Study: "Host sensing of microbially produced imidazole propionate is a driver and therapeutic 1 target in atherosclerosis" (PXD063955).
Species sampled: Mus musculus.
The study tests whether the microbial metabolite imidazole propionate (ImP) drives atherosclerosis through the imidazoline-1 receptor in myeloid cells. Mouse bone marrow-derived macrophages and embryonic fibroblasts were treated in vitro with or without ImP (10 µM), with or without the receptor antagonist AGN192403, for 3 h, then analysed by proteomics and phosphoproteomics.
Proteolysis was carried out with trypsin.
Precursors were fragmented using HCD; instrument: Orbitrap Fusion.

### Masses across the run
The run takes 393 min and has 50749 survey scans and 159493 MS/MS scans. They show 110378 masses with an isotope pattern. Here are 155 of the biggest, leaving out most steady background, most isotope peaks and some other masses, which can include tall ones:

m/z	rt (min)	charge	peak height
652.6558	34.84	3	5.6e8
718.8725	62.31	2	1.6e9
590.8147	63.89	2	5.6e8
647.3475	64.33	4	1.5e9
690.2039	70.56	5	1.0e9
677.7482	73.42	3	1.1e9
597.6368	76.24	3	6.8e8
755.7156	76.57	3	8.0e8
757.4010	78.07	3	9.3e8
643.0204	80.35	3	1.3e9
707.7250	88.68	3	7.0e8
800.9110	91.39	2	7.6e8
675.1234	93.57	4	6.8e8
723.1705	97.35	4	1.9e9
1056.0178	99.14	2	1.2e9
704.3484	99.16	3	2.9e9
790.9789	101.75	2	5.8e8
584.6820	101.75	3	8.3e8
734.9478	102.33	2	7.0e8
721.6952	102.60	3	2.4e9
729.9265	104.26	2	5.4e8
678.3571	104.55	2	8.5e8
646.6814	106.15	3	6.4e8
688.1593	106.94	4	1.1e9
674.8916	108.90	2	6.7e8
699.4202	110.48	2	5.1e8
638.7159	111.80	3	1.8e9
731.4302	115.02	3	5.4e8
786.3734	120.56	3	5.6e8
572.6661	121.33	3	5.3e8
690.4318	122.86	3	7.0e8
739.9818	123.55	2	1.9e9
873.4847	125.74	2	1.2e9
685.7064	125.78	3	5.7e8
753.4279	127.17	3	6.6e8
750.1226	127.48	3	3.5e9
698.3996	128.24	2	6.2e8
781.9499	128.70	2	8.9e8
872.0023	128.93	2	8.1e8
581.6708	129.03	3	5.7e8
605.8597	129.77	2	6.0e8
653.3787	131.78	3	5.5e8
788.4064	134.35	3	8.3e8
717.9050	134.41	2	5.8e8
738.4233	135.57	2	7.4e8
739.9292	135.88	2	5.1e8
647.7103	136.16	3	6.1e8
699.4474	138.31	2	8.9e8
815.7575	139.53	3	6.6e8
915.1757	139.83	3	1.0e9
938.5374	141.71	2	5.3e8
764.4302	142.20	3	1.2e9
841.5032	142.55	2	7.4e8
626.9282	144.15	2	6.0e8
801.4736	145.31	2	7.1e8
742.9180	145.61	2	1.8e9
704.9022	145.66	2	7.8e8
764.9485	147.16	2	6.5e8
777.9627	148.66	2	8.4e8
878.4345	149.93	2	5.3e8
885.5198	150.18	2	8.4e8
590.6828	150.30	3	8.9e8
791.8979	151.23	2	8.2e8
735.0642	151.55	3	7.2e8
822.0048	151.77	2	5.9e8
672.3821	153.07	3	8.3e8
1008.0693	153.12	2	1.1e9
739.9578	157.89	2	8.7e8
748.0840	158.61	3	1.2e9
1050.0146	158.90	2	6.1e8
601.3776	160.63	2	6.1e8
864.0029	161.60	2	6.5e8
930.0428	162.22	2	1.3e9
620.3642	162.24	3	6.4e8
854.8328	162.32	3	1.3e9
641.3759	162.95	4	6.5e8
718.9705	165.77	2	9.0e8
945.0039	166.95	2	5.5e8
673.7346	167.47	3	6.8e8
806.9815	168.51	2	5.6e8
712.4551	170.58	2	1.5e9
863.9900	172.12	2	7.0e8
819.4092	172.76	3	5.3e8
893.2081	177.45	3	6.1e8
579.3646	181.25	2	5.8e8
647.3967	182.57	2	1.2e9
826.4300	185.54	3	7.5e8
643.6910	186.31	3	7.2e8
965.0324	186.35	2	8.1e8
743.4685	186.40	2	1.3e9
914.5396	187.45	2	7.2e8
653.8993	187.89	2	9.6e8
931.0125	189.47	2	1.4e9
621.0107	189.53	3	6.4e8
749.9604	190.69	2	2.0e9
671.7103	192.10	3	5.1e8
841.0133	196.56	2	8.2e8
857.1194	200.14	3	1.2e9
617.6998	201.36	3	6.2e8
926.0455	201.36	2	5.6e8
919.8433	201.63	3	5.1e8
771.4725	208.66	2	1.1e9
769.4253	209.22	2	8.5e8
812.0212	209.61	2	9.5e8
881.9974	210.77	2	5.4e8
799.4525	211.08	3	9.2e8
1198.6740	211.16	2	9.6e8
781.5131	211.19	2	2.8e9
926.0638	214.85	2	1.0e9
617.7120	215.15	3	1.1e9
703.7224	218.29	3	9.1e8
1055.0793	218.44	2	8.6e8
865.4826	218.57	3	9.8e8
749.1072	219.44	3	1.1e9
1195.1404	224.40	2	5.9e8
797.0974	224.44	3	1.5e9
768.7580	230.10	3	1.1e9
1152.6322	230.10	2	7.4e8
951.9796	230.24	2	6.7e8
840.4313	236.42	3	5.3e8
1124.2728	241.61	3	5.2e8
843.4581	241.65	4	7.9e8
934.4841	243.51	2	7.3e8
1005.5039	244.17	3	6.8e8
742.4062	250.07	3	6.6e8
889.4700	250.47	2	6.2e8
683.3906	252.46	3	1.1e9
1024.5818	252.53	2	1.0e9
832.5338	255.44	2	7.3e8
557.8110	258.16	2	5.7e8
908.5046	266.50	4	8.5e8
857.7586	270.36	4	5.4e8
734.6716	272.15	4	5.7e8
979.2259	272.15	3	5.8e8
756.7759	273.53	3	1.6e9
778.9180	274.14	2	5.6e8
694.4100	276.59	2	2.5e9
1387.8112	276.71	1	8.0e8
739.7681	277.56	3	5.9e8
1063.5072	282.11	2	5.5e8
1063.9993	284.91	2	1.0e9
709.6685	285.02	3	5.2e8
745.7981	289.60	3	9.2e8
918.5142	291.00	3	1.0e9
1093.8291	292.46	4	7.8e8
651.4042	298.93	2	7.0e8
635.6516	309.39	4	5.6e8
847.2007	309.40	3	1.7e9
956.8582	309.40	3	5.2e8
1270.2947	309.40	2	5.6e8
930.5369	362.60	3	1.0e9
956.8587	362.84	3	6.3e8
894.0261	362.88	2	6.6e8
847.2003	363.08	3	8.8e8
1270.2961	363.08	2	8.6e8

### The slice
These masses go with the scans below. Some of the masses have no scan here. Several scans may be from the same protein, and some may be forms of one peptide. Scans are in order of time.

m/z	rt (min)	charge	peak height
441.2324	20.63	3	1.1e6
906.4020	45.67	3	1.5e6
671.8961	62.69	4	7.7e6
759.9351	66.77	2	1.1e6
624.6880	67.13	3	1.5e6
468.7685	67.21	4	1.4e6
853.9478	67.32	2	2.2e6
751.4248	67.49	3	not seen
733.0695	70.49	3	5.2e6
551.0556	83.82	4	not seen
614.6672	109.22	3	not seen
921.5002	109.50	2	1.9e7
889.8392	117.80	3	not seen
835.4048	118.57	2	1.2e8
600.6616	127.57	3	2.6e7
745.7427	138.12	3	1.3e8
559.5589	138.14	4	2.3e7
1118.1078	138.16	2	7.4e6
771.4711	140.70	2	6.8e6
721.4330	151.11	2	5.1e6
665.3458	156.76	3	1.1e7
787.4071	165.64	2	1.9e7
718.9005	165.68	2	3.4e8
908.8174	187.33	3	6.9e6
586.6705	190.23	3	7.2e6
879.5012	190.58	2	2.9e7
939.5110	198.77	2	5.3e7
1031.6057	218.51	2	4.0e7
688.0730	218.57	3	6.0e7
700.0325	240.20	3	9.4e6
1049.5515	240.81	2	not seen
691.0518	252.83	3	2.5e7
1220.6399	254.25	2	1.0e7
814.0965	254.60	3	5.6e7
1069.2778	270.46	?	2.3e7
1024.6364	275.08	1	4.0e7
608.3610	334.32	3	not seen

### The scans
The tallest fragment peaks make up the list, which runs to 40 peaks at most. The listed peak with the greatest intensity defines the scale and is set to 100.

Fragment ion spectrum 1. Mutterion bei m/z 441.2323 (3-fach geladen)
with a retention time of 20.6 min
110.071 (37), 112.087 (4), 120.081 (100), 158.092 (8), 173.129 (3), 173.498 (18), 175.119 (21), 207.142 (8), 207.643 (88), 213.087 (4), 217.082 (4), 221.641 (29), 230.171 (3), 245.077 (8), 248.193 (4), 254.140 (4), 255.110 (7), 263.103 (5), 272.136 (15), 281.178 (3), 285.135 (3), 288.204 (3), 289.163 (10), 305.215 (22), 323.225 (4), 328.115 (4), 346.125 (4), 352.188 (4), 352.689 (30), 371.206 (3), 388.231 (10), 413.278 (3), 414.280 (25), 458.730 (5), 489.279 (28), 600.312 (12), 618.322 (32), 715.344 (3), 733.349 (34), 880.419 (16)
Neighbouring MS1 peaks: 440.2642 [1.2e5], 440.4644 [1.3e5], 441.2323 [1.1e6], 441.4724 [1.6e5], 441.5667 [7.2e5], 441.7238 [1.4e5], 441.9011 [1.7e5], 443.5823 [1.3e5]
Candidate: [+304.2071]-HFDETVNR - confident
Protein: Dolichyl-diphosphooligosaccharide--protein glycosyltransferase subunit 1 (Rpn1, Q91YQ5)
Ion assignments: imm. H = 110.07, imm. R-NH3 = 112.09, imm. F = 120.08, y1-NH3 = 158.09, y1 = 175.12, internal DE-CO = 217.08, b1++ = 221.64, internal DE = 245.08, internal FD = 263.10, y2-NH3 = 272.14, y2 = 289.16, tag ion = 305.22, internal DET-H2O = 328.12, internal DET = 346.13, b3++ = 352.69, y3-NH3 = 371.21, y3 = 388.23, a1 = 414.28, b5-H2O++ = 458.73, y4 = 489.28, y5-H2O = 600.31, y5 = 618.32, y6-H2O = 715.34, y6 = 733.35, y7 = 880.42

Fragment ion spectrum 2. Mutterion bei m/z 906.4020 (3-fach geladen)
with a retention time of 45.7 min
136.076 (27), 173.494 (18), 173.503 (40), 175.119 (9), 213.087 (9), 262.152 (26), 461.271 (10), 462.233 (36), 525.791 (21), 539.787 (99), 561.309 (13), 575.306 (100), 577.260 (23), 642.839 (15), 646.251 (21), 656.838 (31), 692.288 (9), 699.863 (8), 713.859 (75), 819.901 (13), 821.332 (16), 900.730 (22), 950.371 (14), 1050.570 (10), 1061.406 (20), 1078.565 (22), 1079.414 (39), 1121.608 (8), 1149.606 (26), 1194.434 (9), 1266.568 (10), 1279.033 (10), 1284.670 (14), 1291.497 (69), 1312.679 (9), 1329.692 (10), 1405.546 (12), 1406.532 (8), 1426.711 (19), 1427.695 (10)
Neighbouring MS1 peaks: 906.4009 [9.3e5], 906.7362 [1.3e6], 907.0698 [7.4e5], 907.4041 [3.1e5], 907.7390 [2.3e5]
Candidate: [+304.2071]-RASVC[+57.0215]AEAYNPDEEEDDAESR - confident
Protein: cAMP-dependent protein kinase type II-beta regulatory subunit (Prkar2b, P31324)
Ion assignments: imm. Y = 136.08, y1 = 175.12, internal PD = 213.09, y2 = 262.15, y4 = 462.23, b7++ = 539.79, b8++ = 575.31, y5 = 577.26, y11++ = 646.25, b9++ = 656.84, y6 = 692.29, b10++ = 713.86, b12++ = 819.90, y7 = 821.33, precursor-NH3+++ = 900.73, y8 = 950.37, a7 = 1050.57, y9-H2O = 1061.41, b7 = 1078.57, y9 = 1079.41, a8 = 1121.61, b8 = 1149.61, y10 = 1194.43, a9 = 1284.67, y11 = 1291.50, b9 = 1312.68, y12 = 1405.55, b10 = 1426.71

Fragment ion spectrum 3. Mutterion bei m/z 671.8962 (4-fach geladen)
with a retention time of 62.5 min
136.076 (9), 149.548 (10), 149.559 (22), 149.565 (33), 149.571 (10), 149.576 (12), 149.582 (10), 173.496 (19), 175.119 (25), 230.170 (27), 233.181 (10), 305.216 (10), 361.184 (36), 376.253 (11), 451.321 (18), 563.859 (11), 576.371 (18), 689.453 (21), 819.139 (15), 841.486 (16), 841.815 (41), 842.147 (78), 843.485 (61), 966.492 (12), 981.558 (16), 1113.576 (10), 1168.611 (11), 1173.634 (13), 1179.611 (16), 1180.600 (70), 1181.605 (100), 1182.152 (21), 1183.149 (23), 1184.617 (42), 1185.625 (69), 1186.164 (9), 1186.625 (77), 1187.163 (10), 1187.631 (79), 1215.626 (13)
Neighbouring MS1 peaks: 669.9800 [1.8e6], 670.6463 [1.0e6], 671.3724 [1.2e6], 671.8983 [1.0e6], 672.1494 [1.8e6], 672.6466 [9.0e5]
Candidate: [+304.2071]-EK[+304.2071]YEATVEENK[+304.2071]K[+304.2071] - tentative
Protein: c-Myc-binding protein (Mycbp, Q9EQS3), if the peptide is right
Ion assignments: imm. Y = 136.08, tag ion = 305.22, y1 = 451.32, y4++ = 563.86

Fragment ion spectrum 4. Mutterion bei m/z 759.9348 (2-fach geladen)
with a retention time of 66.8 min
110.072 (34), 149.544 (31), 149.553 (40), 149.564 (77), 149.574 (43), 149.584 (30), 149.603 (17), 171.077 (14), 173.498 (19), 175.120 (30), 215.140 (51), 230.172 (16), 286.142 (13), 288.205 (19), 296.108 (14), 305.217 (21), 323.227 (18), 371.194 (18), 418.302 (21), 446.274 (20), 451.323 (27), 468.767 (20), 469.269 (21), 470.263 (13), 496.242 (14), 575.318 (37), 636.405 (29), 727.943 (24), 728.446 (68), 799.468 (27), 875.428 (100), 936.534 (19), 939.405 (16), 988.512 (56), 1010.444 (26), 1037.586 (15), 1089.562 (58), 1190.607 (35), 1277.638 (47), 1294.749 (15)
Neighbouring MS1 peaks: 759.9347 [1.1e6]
Candidate: VADIALHYANK[+304.2071] - fairly confident
Protein: T-complex protein 1 subunit theta (Cct8, P42932)
Ion assignments: imm. H = 110.07, b3 = 286.14, tag ion = 305.22, y1 = 451.32, y5++ = 468.77, y5++ iso1 = 469.27, b5 = 470.26, y3 = 636.41, y4 = 799.47, y5 = 936.53

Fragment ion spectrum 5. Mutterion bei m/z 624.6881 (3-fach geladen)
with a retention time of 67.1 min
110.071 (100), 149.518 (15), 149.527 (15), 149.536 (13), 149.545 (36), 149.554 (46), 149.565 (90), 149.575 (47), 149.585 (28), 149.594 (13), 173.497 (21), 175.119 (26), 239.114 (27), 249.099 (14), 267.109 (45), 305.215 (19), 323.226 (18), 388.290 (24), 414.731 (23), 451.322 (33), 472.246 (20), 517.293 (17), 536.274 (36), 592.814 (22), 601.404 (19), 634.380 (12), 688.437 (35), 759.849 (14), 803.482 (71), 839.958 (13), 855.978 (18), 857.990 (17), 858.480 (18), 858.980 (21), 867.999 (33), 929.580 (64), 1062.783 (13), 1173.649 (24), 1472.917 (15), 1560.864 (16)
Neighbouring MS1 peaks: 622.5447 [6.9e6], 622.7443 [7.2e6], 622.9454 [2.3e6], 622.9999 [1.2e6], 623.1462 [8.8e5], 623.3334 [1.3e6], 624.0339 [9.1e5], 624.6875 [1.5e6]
Candidate: HEK[+304.2071]EDGAISTIVLR - confident
Protein: T-complex protein 1 subunit theta (Cct8, P42932)
Ion assignments: imm. H = 110.07, y1 = 175.12, a2 = 239.11, b2-H2O = 249.10, b2 = 267.11, tag ion = 305.22, b4++ = 414.73, b5++ = 472.25, b7++ = 536.27, b8++ = 592.81, y5 = 601.40, y6 = 688.44, y12++ = 803.48, y13++ = 868.00, y9 = 929.58, y11 = 1173.65

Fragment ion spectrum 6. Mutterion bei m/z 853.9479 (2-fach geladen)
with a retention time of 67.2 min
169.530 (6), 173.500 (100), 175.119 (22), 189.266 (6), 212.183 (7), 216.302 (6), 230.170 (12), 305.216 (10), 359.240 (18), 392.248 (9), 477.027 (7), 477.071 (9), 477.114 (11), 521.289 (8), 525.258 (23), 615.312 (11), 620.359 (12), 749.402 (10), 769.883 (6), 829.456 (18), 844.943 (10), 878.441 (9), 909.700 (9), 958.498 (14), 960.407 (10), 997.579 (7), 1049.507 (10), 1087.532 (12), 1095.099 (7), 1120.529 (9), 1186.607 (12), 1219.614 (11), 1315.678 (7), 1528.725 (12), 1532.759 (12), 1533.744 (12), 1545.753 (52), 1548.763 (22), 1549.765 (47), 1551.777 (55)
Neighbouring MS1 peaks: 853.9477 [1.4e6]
Candidate: [+304.2071]-SEVEENGAVEIAR - confident
Protein: cAMP-dependent protein kinase type II-beta regulatory subunit (Prkar2b, P31324)
Ion assignments: y1 = 175.12, tag ion = 305.22, y3 = 359.24, b1 = 392.25, b2 = 521.29, b3 = 620.36, b4 = 749.40, y8 = 829.46, precursor-H2O++ = 844.94, b5 = 878.44, y9 = 958.50, b7 = 1049.51, y10 = 1087.53, b8 = 1120.53, y11 = 1186.61, b9 = 1219.61, b12 = 1532.76

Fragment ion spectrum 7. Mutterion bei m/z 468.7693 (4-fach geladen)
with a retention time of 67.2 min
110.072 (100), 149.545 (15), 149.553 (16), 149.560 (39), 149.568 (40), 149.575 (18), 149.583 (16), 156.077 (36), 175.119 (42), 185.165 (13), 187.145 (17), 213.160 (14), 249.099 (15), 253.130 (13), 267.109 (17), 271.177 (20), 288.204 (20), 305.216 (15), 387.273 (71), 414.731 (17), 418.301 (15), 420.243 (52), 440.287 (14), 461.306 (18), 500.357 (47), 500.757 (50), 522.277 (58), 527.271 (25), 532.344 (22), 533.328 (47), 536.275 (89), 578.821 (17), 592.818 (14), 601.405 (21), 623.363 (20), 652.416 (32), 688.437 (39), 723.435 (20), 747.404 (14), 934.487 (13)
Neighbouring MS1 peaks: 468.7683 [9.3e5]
The same neutral mass as scan 5, in a different charge state and at about the same time. The peaks in common include that scan's b2, b4++, b7++, b8++, y1, y5 and y6.
Candidate: HEK[+304.2071]EDGAISTIVLR - confident
Protein: T-complex protein 1 subunit theta (Cct8, P42932)
Ion assignments: imm. H = 110.07, y1 = 175.12, internal IV-CO = 185.17, internal IV = 213.16, b2-H2O = 249.10, b2 = 267.11, y2-NH3 = 271.18, y2 = 288.20, tag ion = 305.22, y3 = 387.27, b4++ = 414.73, y4 = 500.36, b6++ = 500.76, b7-H2O++ = 527.27, b7++ = 536.28, y11-NH3++ = 578.82, b8++ = 592.82, y5 = 601.41, y6 = 688.44

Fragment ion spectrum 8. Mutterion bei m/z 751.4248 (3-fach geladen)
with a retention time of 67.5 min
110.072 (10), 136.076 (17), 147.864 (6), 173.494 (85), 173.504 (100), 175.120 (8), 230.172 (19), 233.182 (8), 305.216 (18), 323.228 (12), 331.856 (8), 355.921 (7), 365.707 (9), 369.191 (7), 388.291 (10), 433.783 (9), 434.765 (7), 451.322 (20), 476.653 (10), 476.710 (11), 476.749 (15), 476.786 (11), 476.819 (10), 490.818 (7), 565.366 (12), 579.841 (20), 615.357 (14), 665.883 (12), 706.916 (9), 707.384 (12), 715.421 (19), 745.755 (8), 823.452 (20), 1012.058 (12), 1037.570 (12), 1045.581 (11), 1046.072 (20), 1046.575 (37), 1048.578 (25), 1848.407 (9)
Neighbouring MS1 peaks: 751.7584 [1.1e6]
Candidate: [+304.2071]-EK[+304.2071]YEATVEENK[+304.2071] - confident
Protein: c-Myc-binding protein (Mycbp, Q9EQS3)
Ion assignments: imm. Y = 136.08, tag ion = 305.22, b2++ = 433.78, y1 = 451.32, y2 = 565.37, b4++ = 579.84, b5++ = 615.36, b6++ = 665.88, b7++ = 715.42, precursor-NH3+++ = 745.76, y4 = 823.45

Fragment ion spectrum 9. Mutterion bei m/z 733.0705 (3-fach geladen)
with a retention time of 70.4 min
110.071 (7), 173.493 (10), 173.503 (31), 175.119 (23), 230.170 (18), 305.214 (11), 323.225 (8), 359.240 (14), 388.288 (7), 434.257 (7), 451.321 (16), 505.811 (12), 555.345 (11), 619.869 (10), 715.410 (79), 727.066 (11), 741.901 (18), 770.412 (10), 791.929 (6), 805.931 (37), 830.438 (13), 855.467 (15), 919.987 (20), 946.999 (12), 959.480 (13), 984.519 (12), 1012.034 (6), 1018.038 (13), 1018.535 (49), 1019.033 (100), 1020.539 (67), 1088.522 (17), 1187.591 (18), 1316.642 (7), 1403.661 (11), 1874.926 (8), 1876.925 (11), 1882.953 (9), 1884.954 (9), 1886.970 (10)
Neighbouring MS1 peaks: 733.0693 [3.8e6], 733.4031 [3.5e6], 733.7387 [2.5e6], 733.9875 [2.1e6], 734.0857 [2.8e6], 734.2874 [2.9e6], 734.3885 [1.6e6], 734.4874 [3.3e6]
Candidate: [+304.2071]-GK[+304.2071]SEVEEN[+0.9840]GAVEIAR - confident
Protein: cAMP-dependent protein kinase type II-beta regulatory subunit (Prkar2b, P31324)
Ion assignments: y1 = 175.12, tag ion = 305.21, y3 = 359.24, b4++ = 505.81, b5++ = 555.35, b6++ = 619.87, y7 = 715.41, precursor-H2O+++ = 727.07, b8++ = 741.90, b9++ = 770.41, b10++ = 805.93, y8 = 830.44, b11++ = 855.47, b12++ = 919.99, y9 = 959.48, y10 = 1088.52, y11 = 1187.59, y12 = 1316.64, y13 = 1403.66

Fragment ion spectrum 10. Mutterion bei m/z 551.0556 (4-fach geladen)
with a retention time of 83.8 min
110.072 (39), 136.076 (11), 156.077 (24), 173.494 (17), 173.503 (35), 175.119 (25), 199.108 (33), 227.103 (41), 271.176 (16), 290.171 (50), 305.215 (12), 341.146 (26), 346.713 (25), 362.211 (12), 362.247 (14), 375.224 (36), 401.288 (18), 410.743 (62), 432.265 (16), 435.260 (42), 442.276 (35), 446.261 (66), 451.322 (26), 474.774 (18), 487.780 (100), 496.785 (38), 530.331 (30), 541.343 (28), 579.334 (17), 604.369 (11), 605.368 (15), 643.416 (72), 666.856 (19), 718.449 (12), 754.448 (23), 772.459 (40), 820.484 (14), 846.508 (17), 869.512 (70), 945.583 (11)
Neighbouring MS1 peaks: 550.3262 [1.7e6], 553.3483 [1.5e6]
Candidate: [+304.2071]-HHLGAATPENPEIELLR - confident
Protein: c-Myc-binding protein (Mycbp, Q9EQS3)
Ion assignments: imm. H = 110.07, y1 = 175.12, internal TP = 199.11, internal PE = 227.10, y2-NH3 = 271.18, b2++ = 290.17, tag ion = 305.22, internal PEN = 341.15, b3++ = 346.71, b4++ = 375.22, y3 = 401.29, b5++ = 410.74, y7++ = 435.26, b1 = 442.28, b6++ = 446.26, b7-H2O++ = 487.78, b7++ = 496.79, y4 = 530.33, b2 = 579.33, y5 = 643.42, b10++ = 666.86, y6-H2O = 754.45, y6 = 772.46, b5 = 820.48, y7 = 869.51

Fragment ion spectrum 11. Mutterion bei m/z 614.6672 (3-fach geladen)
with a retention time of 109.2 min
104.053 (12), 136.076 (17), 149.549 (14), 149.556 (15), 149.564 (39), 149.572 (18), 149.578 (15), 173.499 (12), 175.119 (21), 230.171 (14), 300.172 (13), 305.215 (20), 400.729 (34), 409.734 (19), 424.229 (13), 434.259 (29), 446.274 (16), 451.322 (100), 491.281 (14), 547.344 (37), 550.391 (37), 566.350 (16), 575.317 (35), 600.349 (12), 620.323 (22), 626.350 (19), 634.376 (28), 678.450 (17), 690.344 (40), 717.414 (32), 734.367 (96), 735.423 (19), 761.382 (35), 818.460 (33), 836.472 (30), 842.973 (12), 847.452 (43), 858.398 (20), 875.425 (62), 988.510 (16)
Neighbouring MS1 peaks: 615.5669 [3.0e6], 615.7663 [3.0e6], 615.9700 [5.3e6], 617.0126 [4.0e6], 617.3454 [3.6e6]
Candidate: [+304.2071]-GEENLMDAQVK[+304.2071] - confident
Protein: T-complex protein 1 subunit theta (Cct8, P42932)
Ion assignments: imm. M = 104.05, tag ion = 305.22, y1 = 451.32, b2 = 491.28, y2 = 550.39, b3 = 620.32, y3 = 678.45, b4 = 734.37, b5 = 847.45

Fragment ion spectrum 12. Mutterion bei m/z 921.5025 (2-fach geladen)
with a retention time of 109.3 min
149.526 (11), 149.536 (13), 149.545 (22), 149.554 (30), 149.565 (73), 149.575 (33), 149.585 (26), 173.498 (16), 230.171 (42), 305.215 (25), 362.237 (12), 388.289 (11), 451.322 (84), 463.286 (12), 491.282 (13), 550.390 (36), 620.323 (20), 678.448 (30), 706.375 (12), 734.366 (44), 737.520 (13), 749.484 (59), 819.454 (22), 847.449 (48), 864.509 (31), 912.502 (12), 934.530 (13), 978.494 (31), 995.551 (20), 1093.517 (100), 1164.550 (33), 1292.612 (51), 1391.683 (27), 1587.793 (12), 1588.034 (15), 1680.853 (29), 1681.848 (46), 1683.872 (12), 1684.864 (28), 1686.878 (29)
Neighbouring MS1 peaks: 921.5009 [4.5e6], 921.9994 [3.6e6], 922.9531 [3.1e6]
Same neutral mass as scan 11, in a different charge state and at about the same time. The peaks in common include scan 11's b2, b3, b4, b5, y1, y2 and y3.
Candidate: [+304.2071]-GEENLMDAQVK[+304.2071] - confident
Protein: T-complex protein 1 subunit theta (Cct8, P42932)
Ion assignments: tag ion = 305.22, b1 = 362.24, y1 = 451.32, a2 = 463.29, b2 = 491.28, y2 = 550.39, b3 = 620.32, y3 = 678.45, a4 = 706.38, b4 = 734.37, y4 = 749.48, a5 = 819.45, b5 = 847.45, y5 = 864.51, precursor-H2O++ = 912.50, b6 = 978.49, y6 = 995.55, b7 = 1093.52, b8 = 1164.55, b9 = 1292.61, b10 = 1391.68

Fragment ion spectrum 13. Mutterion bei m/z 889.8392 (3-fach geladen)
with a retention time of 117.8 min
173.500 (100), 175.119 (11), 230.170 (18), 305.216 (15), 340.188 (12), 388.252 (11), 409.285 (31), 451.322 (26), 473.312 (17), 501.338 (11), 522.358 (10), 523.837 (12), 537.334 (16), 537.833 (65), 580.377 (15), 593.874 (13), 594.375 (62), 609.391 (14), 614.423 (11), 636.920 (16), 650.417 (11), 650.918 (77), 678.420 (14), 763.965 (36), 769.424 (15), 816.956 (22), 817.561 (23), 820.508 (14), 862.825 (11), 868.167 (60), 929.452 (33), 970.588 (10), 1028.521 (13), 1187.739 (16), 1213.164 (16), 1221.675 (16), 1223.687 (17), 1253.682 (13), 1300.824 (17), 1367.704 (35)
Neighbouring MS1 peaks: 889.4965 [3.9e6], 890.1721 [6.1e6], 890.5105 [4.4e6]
Candidate: [+304.2071]-K[+304.2071]AHEILPELVC[+57.0215]C[+57.0215]SAK[+304.2071] - confident
Protein: T-complex protein 1 subunit theta (Cct8, P42932)
Ion assignments: tag ion = 305.22, internal LPE = 340.19, y1 = 451.32, b3++ = 473.31, y2 = 522.36, b4++ = 537.83, b5++ = 594.38, y3 = 609.39, b6++ = 650.92, b8++ = 763.97, y4 = 769.42, b9++ = 820.51, y5 = 929.45, y6 = 1028.52, b5 = 1187.74, b6 = 1300.82, y9 = 1367.70

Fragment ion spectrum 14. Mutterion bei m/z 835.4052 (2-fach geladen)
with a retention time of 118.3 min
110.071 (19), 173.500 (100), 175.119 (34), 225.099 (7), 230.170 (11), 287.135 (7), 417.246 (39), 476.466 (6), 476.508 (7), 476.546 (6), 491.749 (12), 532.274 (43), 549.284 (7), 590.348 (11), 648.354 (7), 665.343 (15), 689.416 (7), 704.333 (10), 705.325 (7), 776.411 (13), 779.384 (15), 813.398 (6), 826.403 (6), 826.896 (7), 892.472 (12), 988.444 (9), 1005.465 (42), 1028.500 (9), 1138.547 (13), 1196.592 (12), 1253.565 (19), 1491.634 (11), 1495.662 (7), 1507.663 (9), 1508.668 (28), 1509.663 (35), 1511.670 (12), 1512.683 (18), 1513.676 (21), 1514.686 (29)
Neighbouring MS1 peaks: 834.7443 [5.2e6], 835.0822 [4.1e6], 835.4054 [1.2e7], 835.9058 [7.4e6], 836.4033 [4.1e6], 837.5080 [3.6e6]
Candidate: [+304.2071]-GSTDNLMDDIER - confident
Protein: T-complex protein 1 subunit theta (Cct8, P42932)
Ion assignments: y1 = 175.12, y2-NH3 = 287.14, y3 = 417.25, y4 = 532.27, b4 = 665.34, b5 = 779.38, precursor-H2O++ = 826.40, precursor-NH3++ = 826.90, b6 = 892.47, y8-NH3 = 988.44, y8 = 1005.47, b8 = 1138.55, b9 = 1253.57

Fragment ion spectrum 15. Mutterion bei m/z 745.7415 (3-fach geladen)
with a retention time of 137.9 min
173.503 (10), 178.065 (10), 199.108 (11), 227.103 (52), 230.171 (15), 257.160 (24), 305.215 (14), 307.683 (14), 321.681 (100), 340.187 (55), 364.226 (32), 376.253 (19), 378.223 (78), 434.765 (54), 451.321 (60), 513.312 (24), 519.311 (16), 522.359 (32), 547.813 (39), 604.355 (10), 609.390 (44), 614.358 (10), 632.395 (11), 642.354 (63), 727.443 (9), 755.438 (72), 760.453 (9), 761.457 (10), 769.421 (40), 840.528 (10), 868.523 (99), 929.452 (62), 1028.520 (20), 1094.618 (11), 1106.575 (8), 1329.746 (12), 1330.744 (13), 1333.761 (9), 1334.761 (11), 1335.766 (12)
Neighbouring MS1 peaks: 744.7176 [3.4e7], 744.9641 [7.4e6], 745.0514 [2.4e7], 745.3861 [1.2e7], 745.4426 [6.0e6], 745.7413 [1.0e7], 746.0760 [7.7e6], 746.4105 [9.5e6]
Against scan 13, the neutral mass is about 432.29 Da lighter. The peaks in common include that scan's y1, y2, y3, y4, y5 and y6. Shifted by that mass, divided by the ion's charge: that scan's b3++ to 257.16 (b2++ here), b4++ to 321.68 (b3++ here), b5 to 755.44 (b4 here), b5++ to 378.22 (b4++ here), b6 to 868.52 (b5 here).
Candidate: [+304.2071]-AHEILPELVC[+57.0215]C[+57.0215]SAK[+304.2071] - confident
Protein: T-complex protein 1 subunit theta (Cct8, P42932)
Ion assignments: internal PE-CO = 199.11, internal PE = 227.10, b2++ = 257.16, tag ion = 305.22, b3++ = 321.68, internal LPE = 340.19, b1 = 376.25, b4++ = 378.22, b5++ = 434.77, y1 = 451.32, b2 = 513.31, y2 = 522.36, b7++ = 547.81, b8++ = 604.36, y3 = 609.39, a3 = 614.36, b3 = 642.35, a4 = 727.44, b4 = 755.44, y4 = 769.42, a5 = 840.53, b5 = 868.52, y5 = 929.45, y6 = 1028.52, b7 = 1094.62

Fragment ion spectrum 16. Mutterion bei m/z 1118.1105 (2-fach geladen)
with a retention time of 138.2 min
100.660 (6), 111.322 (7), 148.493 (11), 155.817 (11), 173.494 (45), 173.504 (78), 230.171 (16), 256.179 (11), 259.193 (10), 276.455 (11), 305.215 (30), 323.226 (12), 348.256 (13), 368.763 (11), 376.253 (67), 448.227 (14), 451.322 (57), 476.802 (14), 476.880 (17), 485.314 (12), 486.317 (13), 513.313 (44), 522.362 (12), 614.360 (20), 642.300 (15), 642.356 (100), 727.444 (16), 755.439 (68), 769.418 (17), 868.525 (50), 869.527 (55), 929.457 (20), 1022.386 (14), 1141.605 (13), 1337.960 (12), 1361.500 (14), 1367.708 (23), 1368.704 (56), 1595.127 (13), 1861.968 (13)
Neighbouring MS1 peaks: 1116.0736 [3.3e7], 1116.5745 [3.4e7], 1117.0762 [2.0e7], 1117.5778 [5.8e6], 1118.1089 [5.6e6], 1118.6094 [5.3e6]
Same neutral mass as scan 15, at another charge and at about the same time. Shared peaks include that scan's b2, b3, b4, b5, y1, y2, y4 and y5.
Candidate: [+304.2071]-AHEILPELVC[+57.0215]C[+57.0215]SAK[+304.2071] - confident
Protein: T-complex protein 1 subunit theta (Cct8, P42932)
Ion assignments: tag ion = 305.22, a1 = 348.26, b1 = 376.25, y1 = 451.32, a2 = 485.31, b2 = 513.31, y2 = 522.36, a3 = 614.36, b3 = 642.36, a4 = 727.44, b4 = 755.44, y4 = 769.42, b5 = 868.53, b5 iso1 = 869.53, y5 = 929.46, y7 = 1141.61, y9 = 1367.71

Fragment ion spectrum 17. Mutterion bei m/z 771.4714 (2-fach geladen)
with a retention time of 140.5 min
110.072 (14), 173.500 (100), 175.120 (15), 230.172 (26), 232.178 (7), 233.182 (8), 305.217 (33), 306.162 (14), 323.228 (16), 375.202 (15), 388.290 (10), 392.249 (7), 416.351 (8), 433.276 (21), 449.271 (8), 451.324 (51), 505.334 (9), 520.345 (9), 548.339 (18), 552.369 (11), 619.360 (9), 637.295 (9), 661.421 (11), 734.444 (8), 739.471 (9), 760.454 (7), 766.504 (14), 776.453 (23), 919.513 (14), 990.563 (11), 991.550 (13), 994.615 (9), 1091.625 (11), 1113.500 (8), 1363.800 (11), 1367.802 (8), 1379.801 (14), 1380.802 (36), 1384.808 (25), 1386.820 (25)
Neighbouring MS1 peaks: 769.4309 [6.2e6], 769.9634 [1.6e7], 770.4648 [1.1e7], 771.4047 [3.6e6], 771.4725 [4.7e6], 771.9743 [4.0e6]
Candidate: [+304.2071]-SGVLDTLTK[+304.2071] - confident
Protein: c-Myc-binding protein (Mycbp, Q9EQS3)
Ion assignments: tag ion = 305.22, b1 = 392.25, b2 = 449.27, y1 = 451.32, a3 = 520.35, b3 = 548.34, y2 = 552.37, b4 = 661.42, y4 = 766.50, b5 = 776.45, y6 = 994.62, b8 = 1091.63

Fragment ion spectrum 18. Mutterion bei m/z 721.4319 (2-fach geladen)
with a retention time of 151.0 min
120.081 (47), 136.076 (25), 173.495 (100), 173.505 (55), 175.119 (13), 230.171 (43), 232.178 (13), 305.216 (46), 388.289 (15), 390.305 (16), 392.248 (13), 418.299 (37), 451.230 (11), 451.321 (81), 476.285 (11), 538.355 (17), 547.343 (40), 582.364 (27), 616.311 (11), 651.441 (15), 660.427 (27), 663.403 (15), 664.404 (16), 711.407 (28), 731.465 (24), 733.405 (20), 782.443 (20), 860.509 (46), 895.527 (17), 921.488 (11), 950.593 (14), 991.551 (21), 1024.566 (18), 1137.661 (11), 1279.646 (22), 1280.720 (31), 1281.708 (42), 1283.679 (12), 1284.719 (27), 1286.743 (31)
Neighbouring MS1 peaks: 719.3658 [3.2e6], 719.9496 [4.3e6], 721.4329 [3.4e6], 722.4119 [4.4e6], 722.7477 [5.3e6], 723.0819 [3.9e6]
Candidate: [+304.2071]-LELAEMK[+304.2071] - confident
Protein: c-Myc-binding protein (Mycbp, Q9EQS3)
Ion assignments: tag ion = 305.22, a1 = 390.31, b1 = 418.30, y1 = 451.32, b2 = 547.34, y2 = 582.36, b3 = 660.43, y3 = 711.41, b4 = 731.47, y4 = 782.44, b5 = 860.51, y5 = 895.53, b6 = 991.55, y6 = 1024.57

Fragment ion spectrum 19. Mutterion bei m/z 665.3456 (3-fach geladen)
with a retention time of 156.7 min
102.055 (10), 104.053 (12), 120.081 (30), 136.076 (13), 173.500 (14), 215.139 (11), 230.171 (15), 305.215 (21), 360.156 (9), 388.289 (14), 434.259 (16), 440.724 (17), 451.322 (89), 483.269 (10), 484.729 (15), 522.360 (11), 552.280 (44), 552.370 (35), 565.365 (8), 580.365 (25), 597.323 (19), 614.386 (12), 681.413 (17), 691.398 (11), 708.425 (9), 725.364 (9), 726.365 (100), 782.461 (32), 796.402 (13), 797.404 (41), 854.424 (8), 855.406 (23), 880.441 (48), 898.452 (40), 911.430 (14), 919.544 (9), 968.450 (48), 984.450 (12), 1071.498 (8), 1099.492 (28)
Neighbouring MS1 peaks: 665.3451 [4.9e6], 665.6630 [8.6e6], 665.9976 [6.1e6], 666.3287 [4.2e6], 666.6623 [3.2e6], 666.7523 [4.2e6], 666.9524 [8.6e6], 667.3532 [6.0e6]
Candidate: [+304.2071]-SC[+57.0215]PFDGMITETK[+304.2071] - confident
Protein: T-complex protein 1 subunit theta (Cct8, P42932)
Ion assignments: imm. E = 102.06, imm. M = 104.05, imm. F = 120.08, tag ion = 305.22, internal PFD = 360.16, y1 = 451.32, b2 = 552.28, y2 = 552.37, y3 = 681.41, y4 = 782.46, b4 = 796.40, b5 = 911.43, b6 = 968.45, a7 = 1071.50, b7 = 1099.49

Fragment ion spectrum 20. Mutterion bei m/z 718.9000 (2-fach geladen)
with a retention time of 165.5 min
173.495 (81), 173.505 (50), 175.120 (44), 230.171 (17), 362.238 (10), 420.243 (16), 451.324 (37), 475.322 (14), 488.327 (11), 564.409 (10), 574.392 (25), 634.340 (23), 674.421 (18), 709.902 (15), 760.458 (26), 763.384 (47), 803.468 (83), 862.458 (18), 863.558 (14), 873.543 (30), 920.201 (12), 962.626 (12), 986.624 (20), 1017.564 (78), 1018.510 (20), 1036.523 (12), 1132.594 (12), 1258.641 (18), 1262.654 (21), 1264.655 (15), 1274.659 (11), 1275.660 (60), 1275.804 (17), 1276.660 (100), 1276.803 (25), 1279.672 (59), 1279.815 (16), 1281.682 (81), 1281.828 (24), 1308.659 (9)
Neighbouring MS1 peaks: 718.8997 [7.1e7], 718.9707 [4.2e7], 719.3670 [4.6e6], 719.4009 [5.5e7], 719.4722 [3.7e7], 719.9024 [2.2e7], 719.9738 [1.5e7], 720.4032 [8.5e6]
Candidate: [+304.2071]-DVDEVSSLLR - confident
Protein: T-complex protein 1 subunit theta (Cct8, P42932)
Ion assignments: y1 = 175.12, b1 = 420.24, y4 = 488.33, b3 = 634.34, y6 = 674.42, precursor-H2O++ = 709.90, b4 = 763.38, y7 = 803.47, b5 = 862.46, y9 = 1017.56, b7-H2O = 1018.51, b7 = 1036.52
Looks chimeric with: [+304.2071]-GLVGEIIK[+304.2071], 2+, precursor 718.97. Ions: y1 = 451.32, b2 = 475.32, y2 = 564.41, b3 = 574.39, b5 = 760.46, y5 = 863.56, b6 = 873.54, y6 = 962.63, b7 = 986.62

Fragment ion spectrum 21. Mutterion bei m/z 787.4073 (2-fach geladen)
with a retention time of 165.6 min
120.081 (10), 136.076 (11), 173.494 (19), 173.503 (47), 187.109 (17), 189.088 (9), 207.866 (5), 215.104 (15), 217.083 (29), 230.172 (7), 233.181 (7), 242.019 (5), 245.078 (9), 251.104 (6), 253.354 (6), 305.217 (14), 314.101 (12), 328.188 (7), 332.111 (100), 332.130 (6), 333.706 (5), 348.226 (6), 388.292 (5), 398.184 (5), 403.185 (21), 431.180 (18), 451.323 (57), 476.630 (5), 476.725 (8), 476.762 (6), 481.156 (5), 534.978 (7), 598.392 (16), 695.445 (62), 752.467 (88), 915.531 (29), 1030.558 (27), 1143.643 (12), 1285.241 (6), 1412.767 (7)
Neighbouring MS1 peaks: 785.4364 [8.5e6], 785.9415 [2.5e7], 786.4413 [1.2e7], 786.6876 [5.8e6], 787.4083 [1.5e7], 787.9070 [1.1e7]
Candidate: SEDVLDYGPFK[+304.2071] - confident
Protein: Dolichyl-diphosphooligosaccharide--protein glycosyltransferase subunit 1 (Rpn1, Q91YQ5)
Ion assignments: imm. F = 120.08, imm. Y = 136.08, internal DV-CO = 187.11, a2 = 189.09, internal DV = 215.10, b2 = 217.08, internal ED = 245.08, tag ion = 305.22, b3-H2O = 314.10, internal DVL = 328.19, b3 = 332.11, a4 = 403.19, b4 = 431.18, y1 = 451.32, y2 = 598.39, y3 = 695.45, y4 = 752.47, y5 = 915.53, y6 = 1030.56, y7 = 1143.64

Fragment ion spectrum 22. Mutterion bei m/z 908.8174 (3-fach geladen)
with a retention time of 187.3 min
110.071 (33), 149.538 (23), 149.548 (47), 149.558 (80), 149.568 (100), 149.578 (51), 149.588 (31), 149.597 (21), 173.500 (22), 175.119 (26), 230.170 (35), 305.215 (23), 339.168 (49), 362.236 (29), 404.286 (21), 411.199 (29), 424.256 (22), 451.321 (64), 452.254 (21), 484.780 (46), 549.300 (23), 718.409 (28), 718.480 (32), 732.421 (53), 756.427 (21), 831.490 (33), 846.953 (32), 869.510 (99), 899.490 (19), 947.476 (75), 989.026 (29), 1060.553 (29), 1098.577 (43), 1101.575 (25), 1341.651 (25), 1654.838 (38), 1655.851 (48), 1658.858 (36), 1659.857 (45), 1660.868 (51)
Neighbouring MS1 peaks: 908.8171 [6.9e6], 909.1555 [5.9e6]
Candidate: [+304.2071]-GAALDVHESEPFSFSQGPLK[+304.2071] - leaning
Protein: C-terminal-binding protein 1 (Ctbp1, O88712), if the peptide is right
Ion assignments: imm. H = 110.07, tag ion = 305.22, b1 = 362.24, y1 = 451.32, b7++ = 484.78, b8++ = 549.30, y4 = 718.48, b5 = 732.42, b6 = 831.49

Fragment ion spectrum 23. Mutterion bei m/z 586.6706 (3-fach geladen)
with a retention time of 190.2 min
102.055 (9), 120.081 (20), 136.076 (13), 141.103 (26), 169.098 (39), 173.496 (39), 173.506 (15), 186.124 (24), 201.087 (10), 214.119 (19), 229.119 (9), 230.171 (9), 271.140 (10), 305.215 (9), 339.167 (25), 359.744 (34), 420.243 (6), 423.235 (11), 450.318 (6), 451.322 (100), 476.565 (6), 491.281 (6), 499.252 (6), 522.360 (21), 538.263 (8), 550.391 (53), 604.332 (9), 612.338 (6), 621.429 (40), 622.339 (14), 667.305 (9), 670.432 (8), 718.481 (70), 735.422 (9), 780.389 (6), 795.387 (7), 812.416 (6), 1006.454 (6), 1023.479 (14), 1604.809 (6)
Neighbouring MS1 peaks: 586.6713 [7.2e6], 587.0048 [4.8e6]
Candidate: NVGLDIEAEVPAVK[+304.2071] - confident
Protein: T-complex protein 1 subunit theta (Cct8, P42932)
Ion assignments: imm. E = 102.06, internal PA-CO = 141.10, internal PA = 169.10, a2 = 186.12, internal EA = 201.09, b2 = 214.12, internal LD = 229.12, b3 = 271.14, tag ion = 305.22, y4++ = 359.74, y1 = 451.32, b5 = 499.25, y2 = 550.39, b6 = 612.34, y3 = 621.43, y4 = 718.48, b8-NH3 = 795.39, b8 = 812.42

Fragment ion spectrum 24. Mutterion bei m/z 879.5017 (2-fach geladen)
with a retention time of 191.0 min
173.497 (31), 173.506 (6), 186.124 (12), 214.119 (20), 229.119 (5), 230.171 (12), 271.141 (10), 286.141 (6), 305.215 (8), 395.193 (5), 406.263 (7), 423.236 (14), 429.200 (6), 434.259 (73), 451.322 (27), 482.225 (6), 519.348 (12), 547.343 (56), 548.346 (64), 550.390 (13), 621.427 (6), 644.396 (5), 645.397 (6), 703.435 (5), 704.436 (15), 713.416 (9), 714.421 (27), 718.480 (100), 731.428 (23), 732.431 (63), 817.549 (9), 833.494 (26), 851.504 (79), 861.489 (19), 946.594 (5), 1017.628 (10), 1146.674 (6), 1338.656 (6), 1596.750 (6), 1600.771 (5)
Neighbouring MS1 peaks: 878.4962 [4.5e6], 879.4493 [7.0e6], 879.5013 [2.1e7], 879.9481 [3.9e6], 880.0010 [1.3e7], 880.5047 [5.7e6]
Same neutral mass as scan 23, in a different charge state. Recurring here: that scan's b2, b3, y1, y2, y3 and y4.
Candidate: NVGLDIEAEVPAVK[+304.2071] - confident
Protein: T-complex protein 1 subunit theta (Cct8, P42932)
Ion assignments: a2 = 186.12, b2 = 214.12, b3 = 271.14, internal GLD = 286.14, tag ion = 305.22, internal DIEA = 429.20, y1 = 451.32, b5-NH3 = 482.23, y2 = 550.39, y3 = 621.43, y4 = 718.48, y5 = 817.55, y6 = 946.59, y7 = 1017.63, y8 = 1146.67

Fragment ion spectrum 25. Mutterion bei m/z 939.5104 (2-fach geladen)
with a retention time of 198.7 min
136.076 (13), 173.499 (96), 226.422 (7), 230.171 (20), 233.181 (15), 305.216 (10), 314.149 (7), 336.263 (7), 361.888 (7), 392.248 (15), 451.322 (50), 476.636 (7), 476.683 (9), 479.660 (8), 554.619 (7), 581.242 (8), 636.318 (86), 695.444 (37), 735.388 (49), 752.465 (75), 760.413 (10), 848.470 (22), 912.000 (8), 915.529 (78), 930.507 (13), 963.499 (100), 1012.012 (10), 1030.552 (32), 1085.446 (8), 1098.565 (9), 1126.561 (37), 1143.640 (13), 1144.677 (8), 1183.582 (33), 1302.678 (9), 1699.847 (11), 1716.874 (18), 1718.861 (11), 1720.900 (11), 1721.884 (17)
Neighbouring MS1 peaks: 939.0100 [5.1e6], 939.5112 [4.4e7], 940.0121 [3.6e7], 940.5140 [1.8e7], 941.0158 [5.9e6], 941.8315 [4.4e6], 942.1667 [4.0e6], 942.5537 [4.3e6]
Compared with scan 21, the neutral mass is about 304.21 Da heavier. Recurring here: that scan's y1, y3, y4, y5, y6 and y7. Moved by the same mass: that scan's b3 to 636.32, b4 to 735.39.
Candidate: [+304.2071]-SEDVLDYGPFK[+304.2071] - confident
Protein: Dolichyl-diphosphooligosaccharide--protein glycosyltransferase subunit 1 (Rpn1, Q91YQ5)
Ion assignments: imm. Y = 136.08, tag ion = 305.22, b1 = 392.25, y1 = 451.32, b3 = 636.32, y3 = 695.44, b4 = 735.39, y4 = 752.47, b5 = 848.47, y5 = 915.53, precursor-H2O++ = 930.51, b6 = 963.50, y6 = 1030.55, a7 = 1098.57, b7 = 1126.56, y7 = 1143.64, b8 = 1183.58

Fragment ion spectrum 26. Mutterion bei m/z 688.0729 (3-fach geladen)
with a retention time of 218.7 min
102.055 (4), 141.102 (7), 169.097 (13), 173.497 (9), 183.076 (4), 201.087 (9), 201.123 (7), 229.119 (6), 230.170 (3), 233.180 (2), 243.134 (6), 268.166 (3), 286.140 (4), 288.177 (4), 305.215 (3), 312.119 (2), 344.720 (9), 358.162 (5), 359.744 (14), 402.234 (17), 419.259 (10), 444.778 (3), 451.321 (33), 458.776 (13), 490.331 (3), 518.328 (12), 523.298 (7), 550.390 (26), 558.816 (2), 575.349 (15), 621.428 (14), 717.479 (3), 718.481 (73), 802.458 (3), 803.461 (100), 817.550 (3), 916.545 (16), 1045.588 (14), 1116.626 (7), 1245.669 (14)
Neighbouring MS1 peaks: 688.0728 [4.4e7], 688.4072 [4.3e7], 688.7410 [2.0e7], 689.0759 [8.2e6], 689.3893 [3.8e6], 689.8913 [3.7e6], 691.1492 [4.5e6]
Against scan 23, the neutral mass is about 304.21 Da heavier. The peaks in common include that scan's y1, y2, y3, y4 and y4++. Shifted by that mass: that scan's b2 to 518.33, b3 to 575.35, b5 to 803.46, b6 to 916.55, b8 to 1116.63.
Candidate: [+304.2071]-NVGLDIEAEVPAVK[+304.2071] - confident
Protein: T-complex protein 1 subunit theta (Cct8, P42932)
Ion assignments: imm. E = 102.06, internal PA-CO = 141.10, internal PA = 169.10, internal EA-H2O = 183.08, internal EA = 201.09, internal LD-CO = 201.12, internal LD = 229.12, internal IE = 243.13, internal VPA = 268.17, internal GLD = 286.14, tag ion = 305.22, internal DIE = 358.16, y4++ = 359.74, b1 = 419.26, y1 = 451.32, a2 = 490.33, b2 = 518.33, y2 = 550.39, b3 = 575.35, y3 = 621.43, y4 = 718.48, b5 = 803.46, y5 = 817.55, b6 = 916.55, b7 = 1045.59, b8 = 1116.63, b9 = 1245.67

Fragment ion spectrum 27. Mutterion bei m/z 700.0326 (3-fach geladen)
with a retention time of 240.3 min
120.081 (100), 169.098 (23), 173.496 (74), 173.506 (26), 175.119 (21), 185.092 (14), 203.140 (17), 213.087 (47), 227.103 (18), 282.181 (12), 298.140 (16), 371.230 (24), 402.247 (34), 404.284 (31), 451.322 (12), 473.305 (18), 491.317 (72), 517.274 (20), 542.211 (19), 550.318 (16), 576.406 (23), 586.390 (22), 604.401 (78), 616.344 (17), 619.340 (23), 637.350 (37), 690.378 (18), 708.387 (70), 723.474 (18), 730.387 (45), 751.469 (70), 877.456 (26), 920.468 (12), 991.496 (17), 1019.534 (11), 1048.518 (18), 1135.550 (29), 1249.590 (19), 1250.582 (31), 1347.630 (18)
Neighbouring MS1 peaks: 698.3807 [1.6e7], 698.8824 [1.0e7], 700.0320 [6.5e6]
Candidate: [+304.2071]-VSIFPDSGNFNVDNIR - confident
Protein: T-complex protein 1 subunit theta (Cct8, P42932)
Ion assignments: imm. F = 120.08, y1 = 175.12, internal PD-CO = 185.09, internal PD = 213.09, y3 = 402.25, b1 = 404.28, b2-H2O = 473.31, b2 = 491.32, y4 = 517.27, a3 = 576.41, b3-H2O = 586.39, b3 = 604.40, y5 = 616.34, a4 = 723.47, y6 = 730.39, b4 = 751.47, y7 = 877.46, y8 = 991.50, y9 = 1048.52, y10 = 1135.55, y11 = 1250.58, y12 = 1347.63

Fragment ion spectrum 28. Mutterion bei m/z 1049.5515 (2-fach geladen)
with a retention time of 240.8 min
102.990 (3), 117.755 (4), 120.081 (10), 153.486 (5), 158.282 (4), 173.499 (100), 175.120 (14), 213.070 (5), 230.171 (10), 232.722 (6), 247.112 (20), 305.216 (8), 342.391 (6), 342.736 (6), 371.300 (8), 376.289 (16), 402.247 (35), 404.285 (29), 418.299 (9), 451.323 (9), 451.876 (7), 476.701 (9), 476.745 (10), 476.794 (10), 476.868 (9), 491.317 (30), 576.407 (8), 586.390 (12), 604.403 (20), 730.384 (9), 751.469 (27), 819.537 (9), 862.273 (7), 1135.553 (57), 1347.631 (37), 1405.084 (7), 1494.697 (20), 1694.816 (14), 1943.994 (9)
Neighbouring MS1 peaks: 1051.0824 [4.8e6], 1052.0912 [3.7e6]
Same neutral mass as scan 27, in a different charge state. Recurring here: that scan's b2, b3, b4, y1, y3, y6, y10 and y12.
Candidate: [+304.2071]-VSIFPDSGNFNVDNIR - confident
Protein: T-complex protein 1 subunit theta (Cct8, P42932)
Ion assignments: imm. F = 120.08, y1 = 175.12, tag ion = 305.22, a1 = 376.29, y3 = 402.25, b1 = 404.29, b2 = 491.32, a3 = 576.41, b3-H2O = 586.39, b3 = 604.40, y6 = 730.38, b4 = 751.47, y10 = 1135.55, y12 = 1347.63, y13 = 1494.70, y15 = 1694.82

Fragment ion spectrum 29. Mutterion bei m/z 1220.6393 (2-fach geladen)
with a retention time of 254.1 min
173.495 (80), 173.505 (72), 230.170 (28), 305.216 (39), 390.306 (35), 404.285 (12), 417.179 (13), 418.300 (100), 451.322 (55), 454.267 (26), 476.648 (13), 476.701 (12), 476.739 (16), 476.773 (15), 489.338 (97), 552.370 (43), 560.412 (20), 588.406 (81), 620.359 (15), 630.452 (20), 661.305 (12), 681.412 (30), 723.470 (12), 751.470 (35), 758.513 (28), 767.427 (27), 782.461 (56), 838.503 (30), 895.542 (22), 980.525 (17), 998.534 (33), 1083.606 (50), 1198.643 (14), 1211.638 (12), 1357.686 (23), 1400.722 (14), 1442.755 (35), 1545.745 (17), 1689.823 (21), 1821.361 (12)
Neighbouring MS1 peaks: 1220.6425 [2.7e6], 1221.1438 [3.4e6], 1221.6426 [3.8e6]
Relative to scan 19, the neutral mass is about 446.25 Da heavier. The peaks in common include that scan's y1, y2, y3 and y4. Moved by the same mass: scan 19's b2 to 998.53 (b6 here), b5 to 1357.69 (b9 here), b7 to 1545.75 (b11 here).
Candidate: [+304.2071]-IAVYSC[+57.0215]PFDGMITETK[+304.2071] - confident
Protein: T-complex protein 1 subunit theta (Cct8, P42932)
Ion assignments: tag ion = 305.22, a1 = 390.31, internal PFDG = 417.18, b1 = 418.30, y1 = 451.32, b2 = 489.34, y2 = 552.37, a3 = 560.41, b3 = 588.41, internal PFDGMI = 661.31, y3 = 681.41, a4 = 723.47, b4 = 751.47, y4 = 782.46, b5 = 838.50, y5 = 895.54, b6-H2O = 980.53, b6 = 998.53, y7 = 1083.61, y8 = 1198.64, precursor-H2O++ = 1211.64, b9 = 1357.69, y10 = 1442.76, b11 = 1545.75, y12 = 1689.82

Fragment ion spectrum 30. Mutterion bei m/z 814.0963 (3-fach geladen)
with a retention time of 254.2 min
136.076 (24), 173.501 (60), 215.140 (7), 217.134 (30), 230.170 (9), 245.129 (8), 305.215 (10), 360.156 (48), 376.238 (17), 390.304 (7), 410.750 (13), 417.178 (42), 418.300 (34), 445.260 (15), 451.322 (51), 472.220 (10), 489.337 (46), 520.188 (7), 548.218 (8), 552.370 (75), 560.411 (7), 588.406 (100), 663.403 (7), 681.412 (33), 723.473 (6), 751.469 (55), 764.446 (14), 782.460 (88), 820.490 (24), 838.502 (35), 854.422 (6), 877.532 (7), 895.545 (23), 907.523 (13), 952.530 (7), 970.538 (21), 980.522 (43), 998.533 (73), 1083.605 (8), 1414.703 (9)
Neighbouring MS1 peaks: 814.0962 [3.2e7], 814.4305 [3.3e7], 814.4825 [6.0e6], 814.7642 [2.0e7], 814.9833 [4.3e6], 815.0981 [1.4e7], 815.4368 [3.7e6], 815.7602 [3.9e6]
The same neutral mass as scan 29, at another charge and at about the same time. Shared peaks include that scan's b5, b6, y1, y2, y3, y4, y5 and y7.
Candidate: [+304.2071]-IAVYSC[+57.0215]PFDGMITETK[+304.2071] - confident
Protein: T-complex protein 1 subunit theta (Cct8, P42932)
Ion assignments: imm. Y = 136.08, internal IT = 215.14, internal PF-CO = 217.13, internal PF = 245.13, tag ion = 305.22, internal PFD = 360.16, a1 = 390.30, internal PFDG = 417.18, b1 = 418.30, y1 = 451.32, b2 = 489.34, internal C[+57.0215]PFD = 520.19, internal PFDGM = 548.22, y2 = 552.37, a3 = 560.41, b3 = 588.41, y3-H2O = 663.40, y3 = 681.41, a4 = 723.47, b4 = 751.47, y4-H2O = 764.45, y4 = 782.46, b5-H2O = 820.49, b5 = 838.50, y5-H2O = 877.53, y5 = 895.55, a6 = 970.54, b6-H2O = 980.52, b6 = 998.53, y7 = 1083.61, b10 = 1414.70

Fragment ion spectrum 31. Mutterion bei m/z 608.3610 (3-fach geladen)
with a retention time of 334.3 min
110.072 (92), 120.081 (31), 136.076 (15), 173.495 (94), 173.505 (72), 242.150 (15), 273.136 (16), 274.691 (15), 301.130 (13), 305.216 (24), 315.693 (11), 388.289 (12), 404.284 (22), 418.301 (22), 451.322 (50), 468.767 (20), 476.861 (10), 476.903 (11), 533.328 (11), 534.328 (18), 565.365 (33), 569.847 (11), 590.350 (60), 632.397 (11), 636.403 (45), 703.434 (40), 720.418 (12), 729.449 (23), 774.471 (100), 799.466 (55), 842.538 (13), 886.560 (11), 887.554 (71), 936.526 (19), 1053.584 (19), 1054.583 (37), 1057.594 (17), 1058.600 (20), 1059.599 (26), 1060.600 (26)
Relative to scan 4, the neutral mass is about 304.21 Da heavier. Recurring here: scan 4's y1, y3, y4, y5 and y5++. Shifted by that mass: scan 4's b3 to 590.35, b5 to 774.47.
Candidate: [+304.2071]-VADIALHYANK[+304.2071] - confident
Protein: T-complex protein 1 subunit theta (Cct8, P42932)
Ion assignments: imm. H = 110.07, imm. Y = 136.08, internal HY-CO = 273.14, internal HY = 301.13, tag ion = 305.22, b1 = 404.28, y1 = 451.32, y5++ = 468.77, y2 = 565.37, b3 = 590.35, y3 = 636.40, b4 = 703.43, b5 = 774.47, y4 = 799.47, b6 = 887.55, y5 = 936.53

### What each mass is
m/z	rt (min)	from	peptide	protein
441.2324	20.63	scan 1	[+304.2071]-HFDETVNR	Rpn1
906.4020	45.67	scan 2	[+304.2071]-RASVC[+57.0215]AEAYNPDEEEDDAESR	Prkar2b
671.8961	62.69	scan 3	[+304.2071]-EK[+304.2071]YEATVEENK[+304.2071]K[+304.2071] (uncertain)	Mycbp, if the peptide is right
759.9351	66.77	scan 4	VADIALHYANK[+304.2071]	Cct8
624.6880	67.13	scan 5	HEK[+304.2071]EDGAISTIVLR	Cct8
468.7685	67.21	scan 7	HEK[+304.2071]EDGAISTIVLR	Cct8
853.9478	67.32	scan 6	[+304.2071]-SEVEENGAVEIAR	Prkar2b
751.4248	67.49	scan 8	[+304.2071]-EK[+304.2071]YEATVEENK[+304.2071]	Mycbp
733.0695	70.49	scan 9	[+304.2071]-GK[+304.2071]SEVEEN[+0.9840]GAVEIAR	Prkar2b
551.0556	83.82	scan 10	[+304.2071]-HHLGAATPENPEIELLR	Mycbp
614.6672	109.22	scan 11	[+304.2071]-GEENLMDAQVK[+304.2071]	Cct8
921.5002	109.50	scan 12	[+304.2071]-GEENLMDAQVK[+304.2071]	Cct8
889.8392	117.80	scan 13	[+304.2071]-K[+304.2071]AHEILPELVC[+57.0215]C[+57.0215]SAK[+304.2071]	Cct8
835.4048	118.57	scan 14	[+304.2071]-GSTDNLMDDIER	Cct8
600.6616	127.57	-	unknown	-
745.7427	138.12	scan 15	[+304.2071]-AHEILPELVC[+57.0215]C[+57.0215]SAK[+304.2071]	Cct8
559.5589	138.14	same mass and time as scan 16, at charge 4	[+304.2071]-AHEILPELVC[+57.0215]C[+57.0215]SAK[+304.2071]	Cct8
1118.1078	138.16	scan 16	[+304.2071]-AHEILPELVC[+57.0215]C[+57.0215]SAK[+304.2071]	Cct8
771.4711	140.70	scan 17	[+304.2071]-SGVLDTLTK[+304.2071]	Mycbp
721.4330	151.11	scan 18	[+304.2071]-LELAEMK[+304.2071]	Mycbp
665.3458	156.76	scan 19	[+304.2071]-SC[+57.0215]PFDGMITETK[+304.2071]	Cct8
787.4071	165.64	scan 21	SEDVLDYGPFK[+304.2071]	Rpn1
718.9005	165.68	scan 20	[+304.2071]-DVDEVSSLLR	Cct8
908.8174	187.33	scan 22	[+304.2071]-GAALDVHESEPFSFSQGPLK[+304.2071] (uncertain)	Ctbp1, if the peptide is right
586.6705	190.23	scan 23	NVGLDIEAEVPAVK[+304.2071]	Cct8
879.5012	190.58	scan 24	NVGLDIEAEVPAVK[+304.2071]	Cct8
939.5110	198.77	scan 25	[+304.2071]-SEDVLDYGPFK[+304.2071]	Rpn1
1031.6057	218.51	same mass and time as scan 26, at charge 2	[+304.2071]-NVGLDIEAEVPAVK[+304.2071]	Cct8
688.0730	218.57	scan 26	[+304.2071]-NVGLDIEAEVPAVK[+304.2071]	Cct8
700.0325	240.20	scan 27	[+304.2071]-VSIFPDSGNFNVDNIR	Cct8
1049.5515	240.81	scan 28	[+304.2071]-VSIFPDSGNFNVDNIR	Cct8
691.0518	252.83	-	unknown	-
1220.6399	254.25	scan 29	[+304.2071]-IAVYSC[+57.0215]PFDGMITETK[+304.2071]	Cct8
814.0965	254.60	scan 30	[+304.2071]-IAVYSC[+57.0215]PFDGMITETK[+304.2071]	Cct8
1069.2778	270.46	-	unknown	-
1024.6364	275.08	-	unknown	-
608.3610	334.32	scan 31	[+304.2071]-VADIALHYANK[+304.2071]	Cct8

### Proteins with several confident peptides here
- Scans 1, 21 and 25: 2 peptides of Dolichyl-diphosphooligosaccharide--protein glycosyltransferase subunit 1 (Rpn1, Q91YQ5). These scans cover residues 195-205 and 496-503 of its 608 residues.
- Scans 2, 6 and 9: 3 peptides of cAMP-dependent protein kinase type II-beta regulatory subunit (Prkar2b, P31324). These scans cover residues 110-130 and 327-341 of its 416 residues.
- Scans 4, 5, 7, 11, 12, 13, 14, 15, 16, 19, 20, 23, 24, 26, 27, 28, 29, 30 and 31: 11 peptides of T-complex protein 1 subunit theta (Cct8, P42932). These scans cover residues 138-152, 156-165, 188-203, 239-254, 271-281, 297-307, 365-390 and 477-490 of its 548 residues.
- Scans 8, 10, 17 and 18: 4 peptides of c-Myc-binding protein (Mycbp, Q9EQS3). These scans cover residues 21-29 and 50-84 of its 103 residues. Scan 3 may belong here too.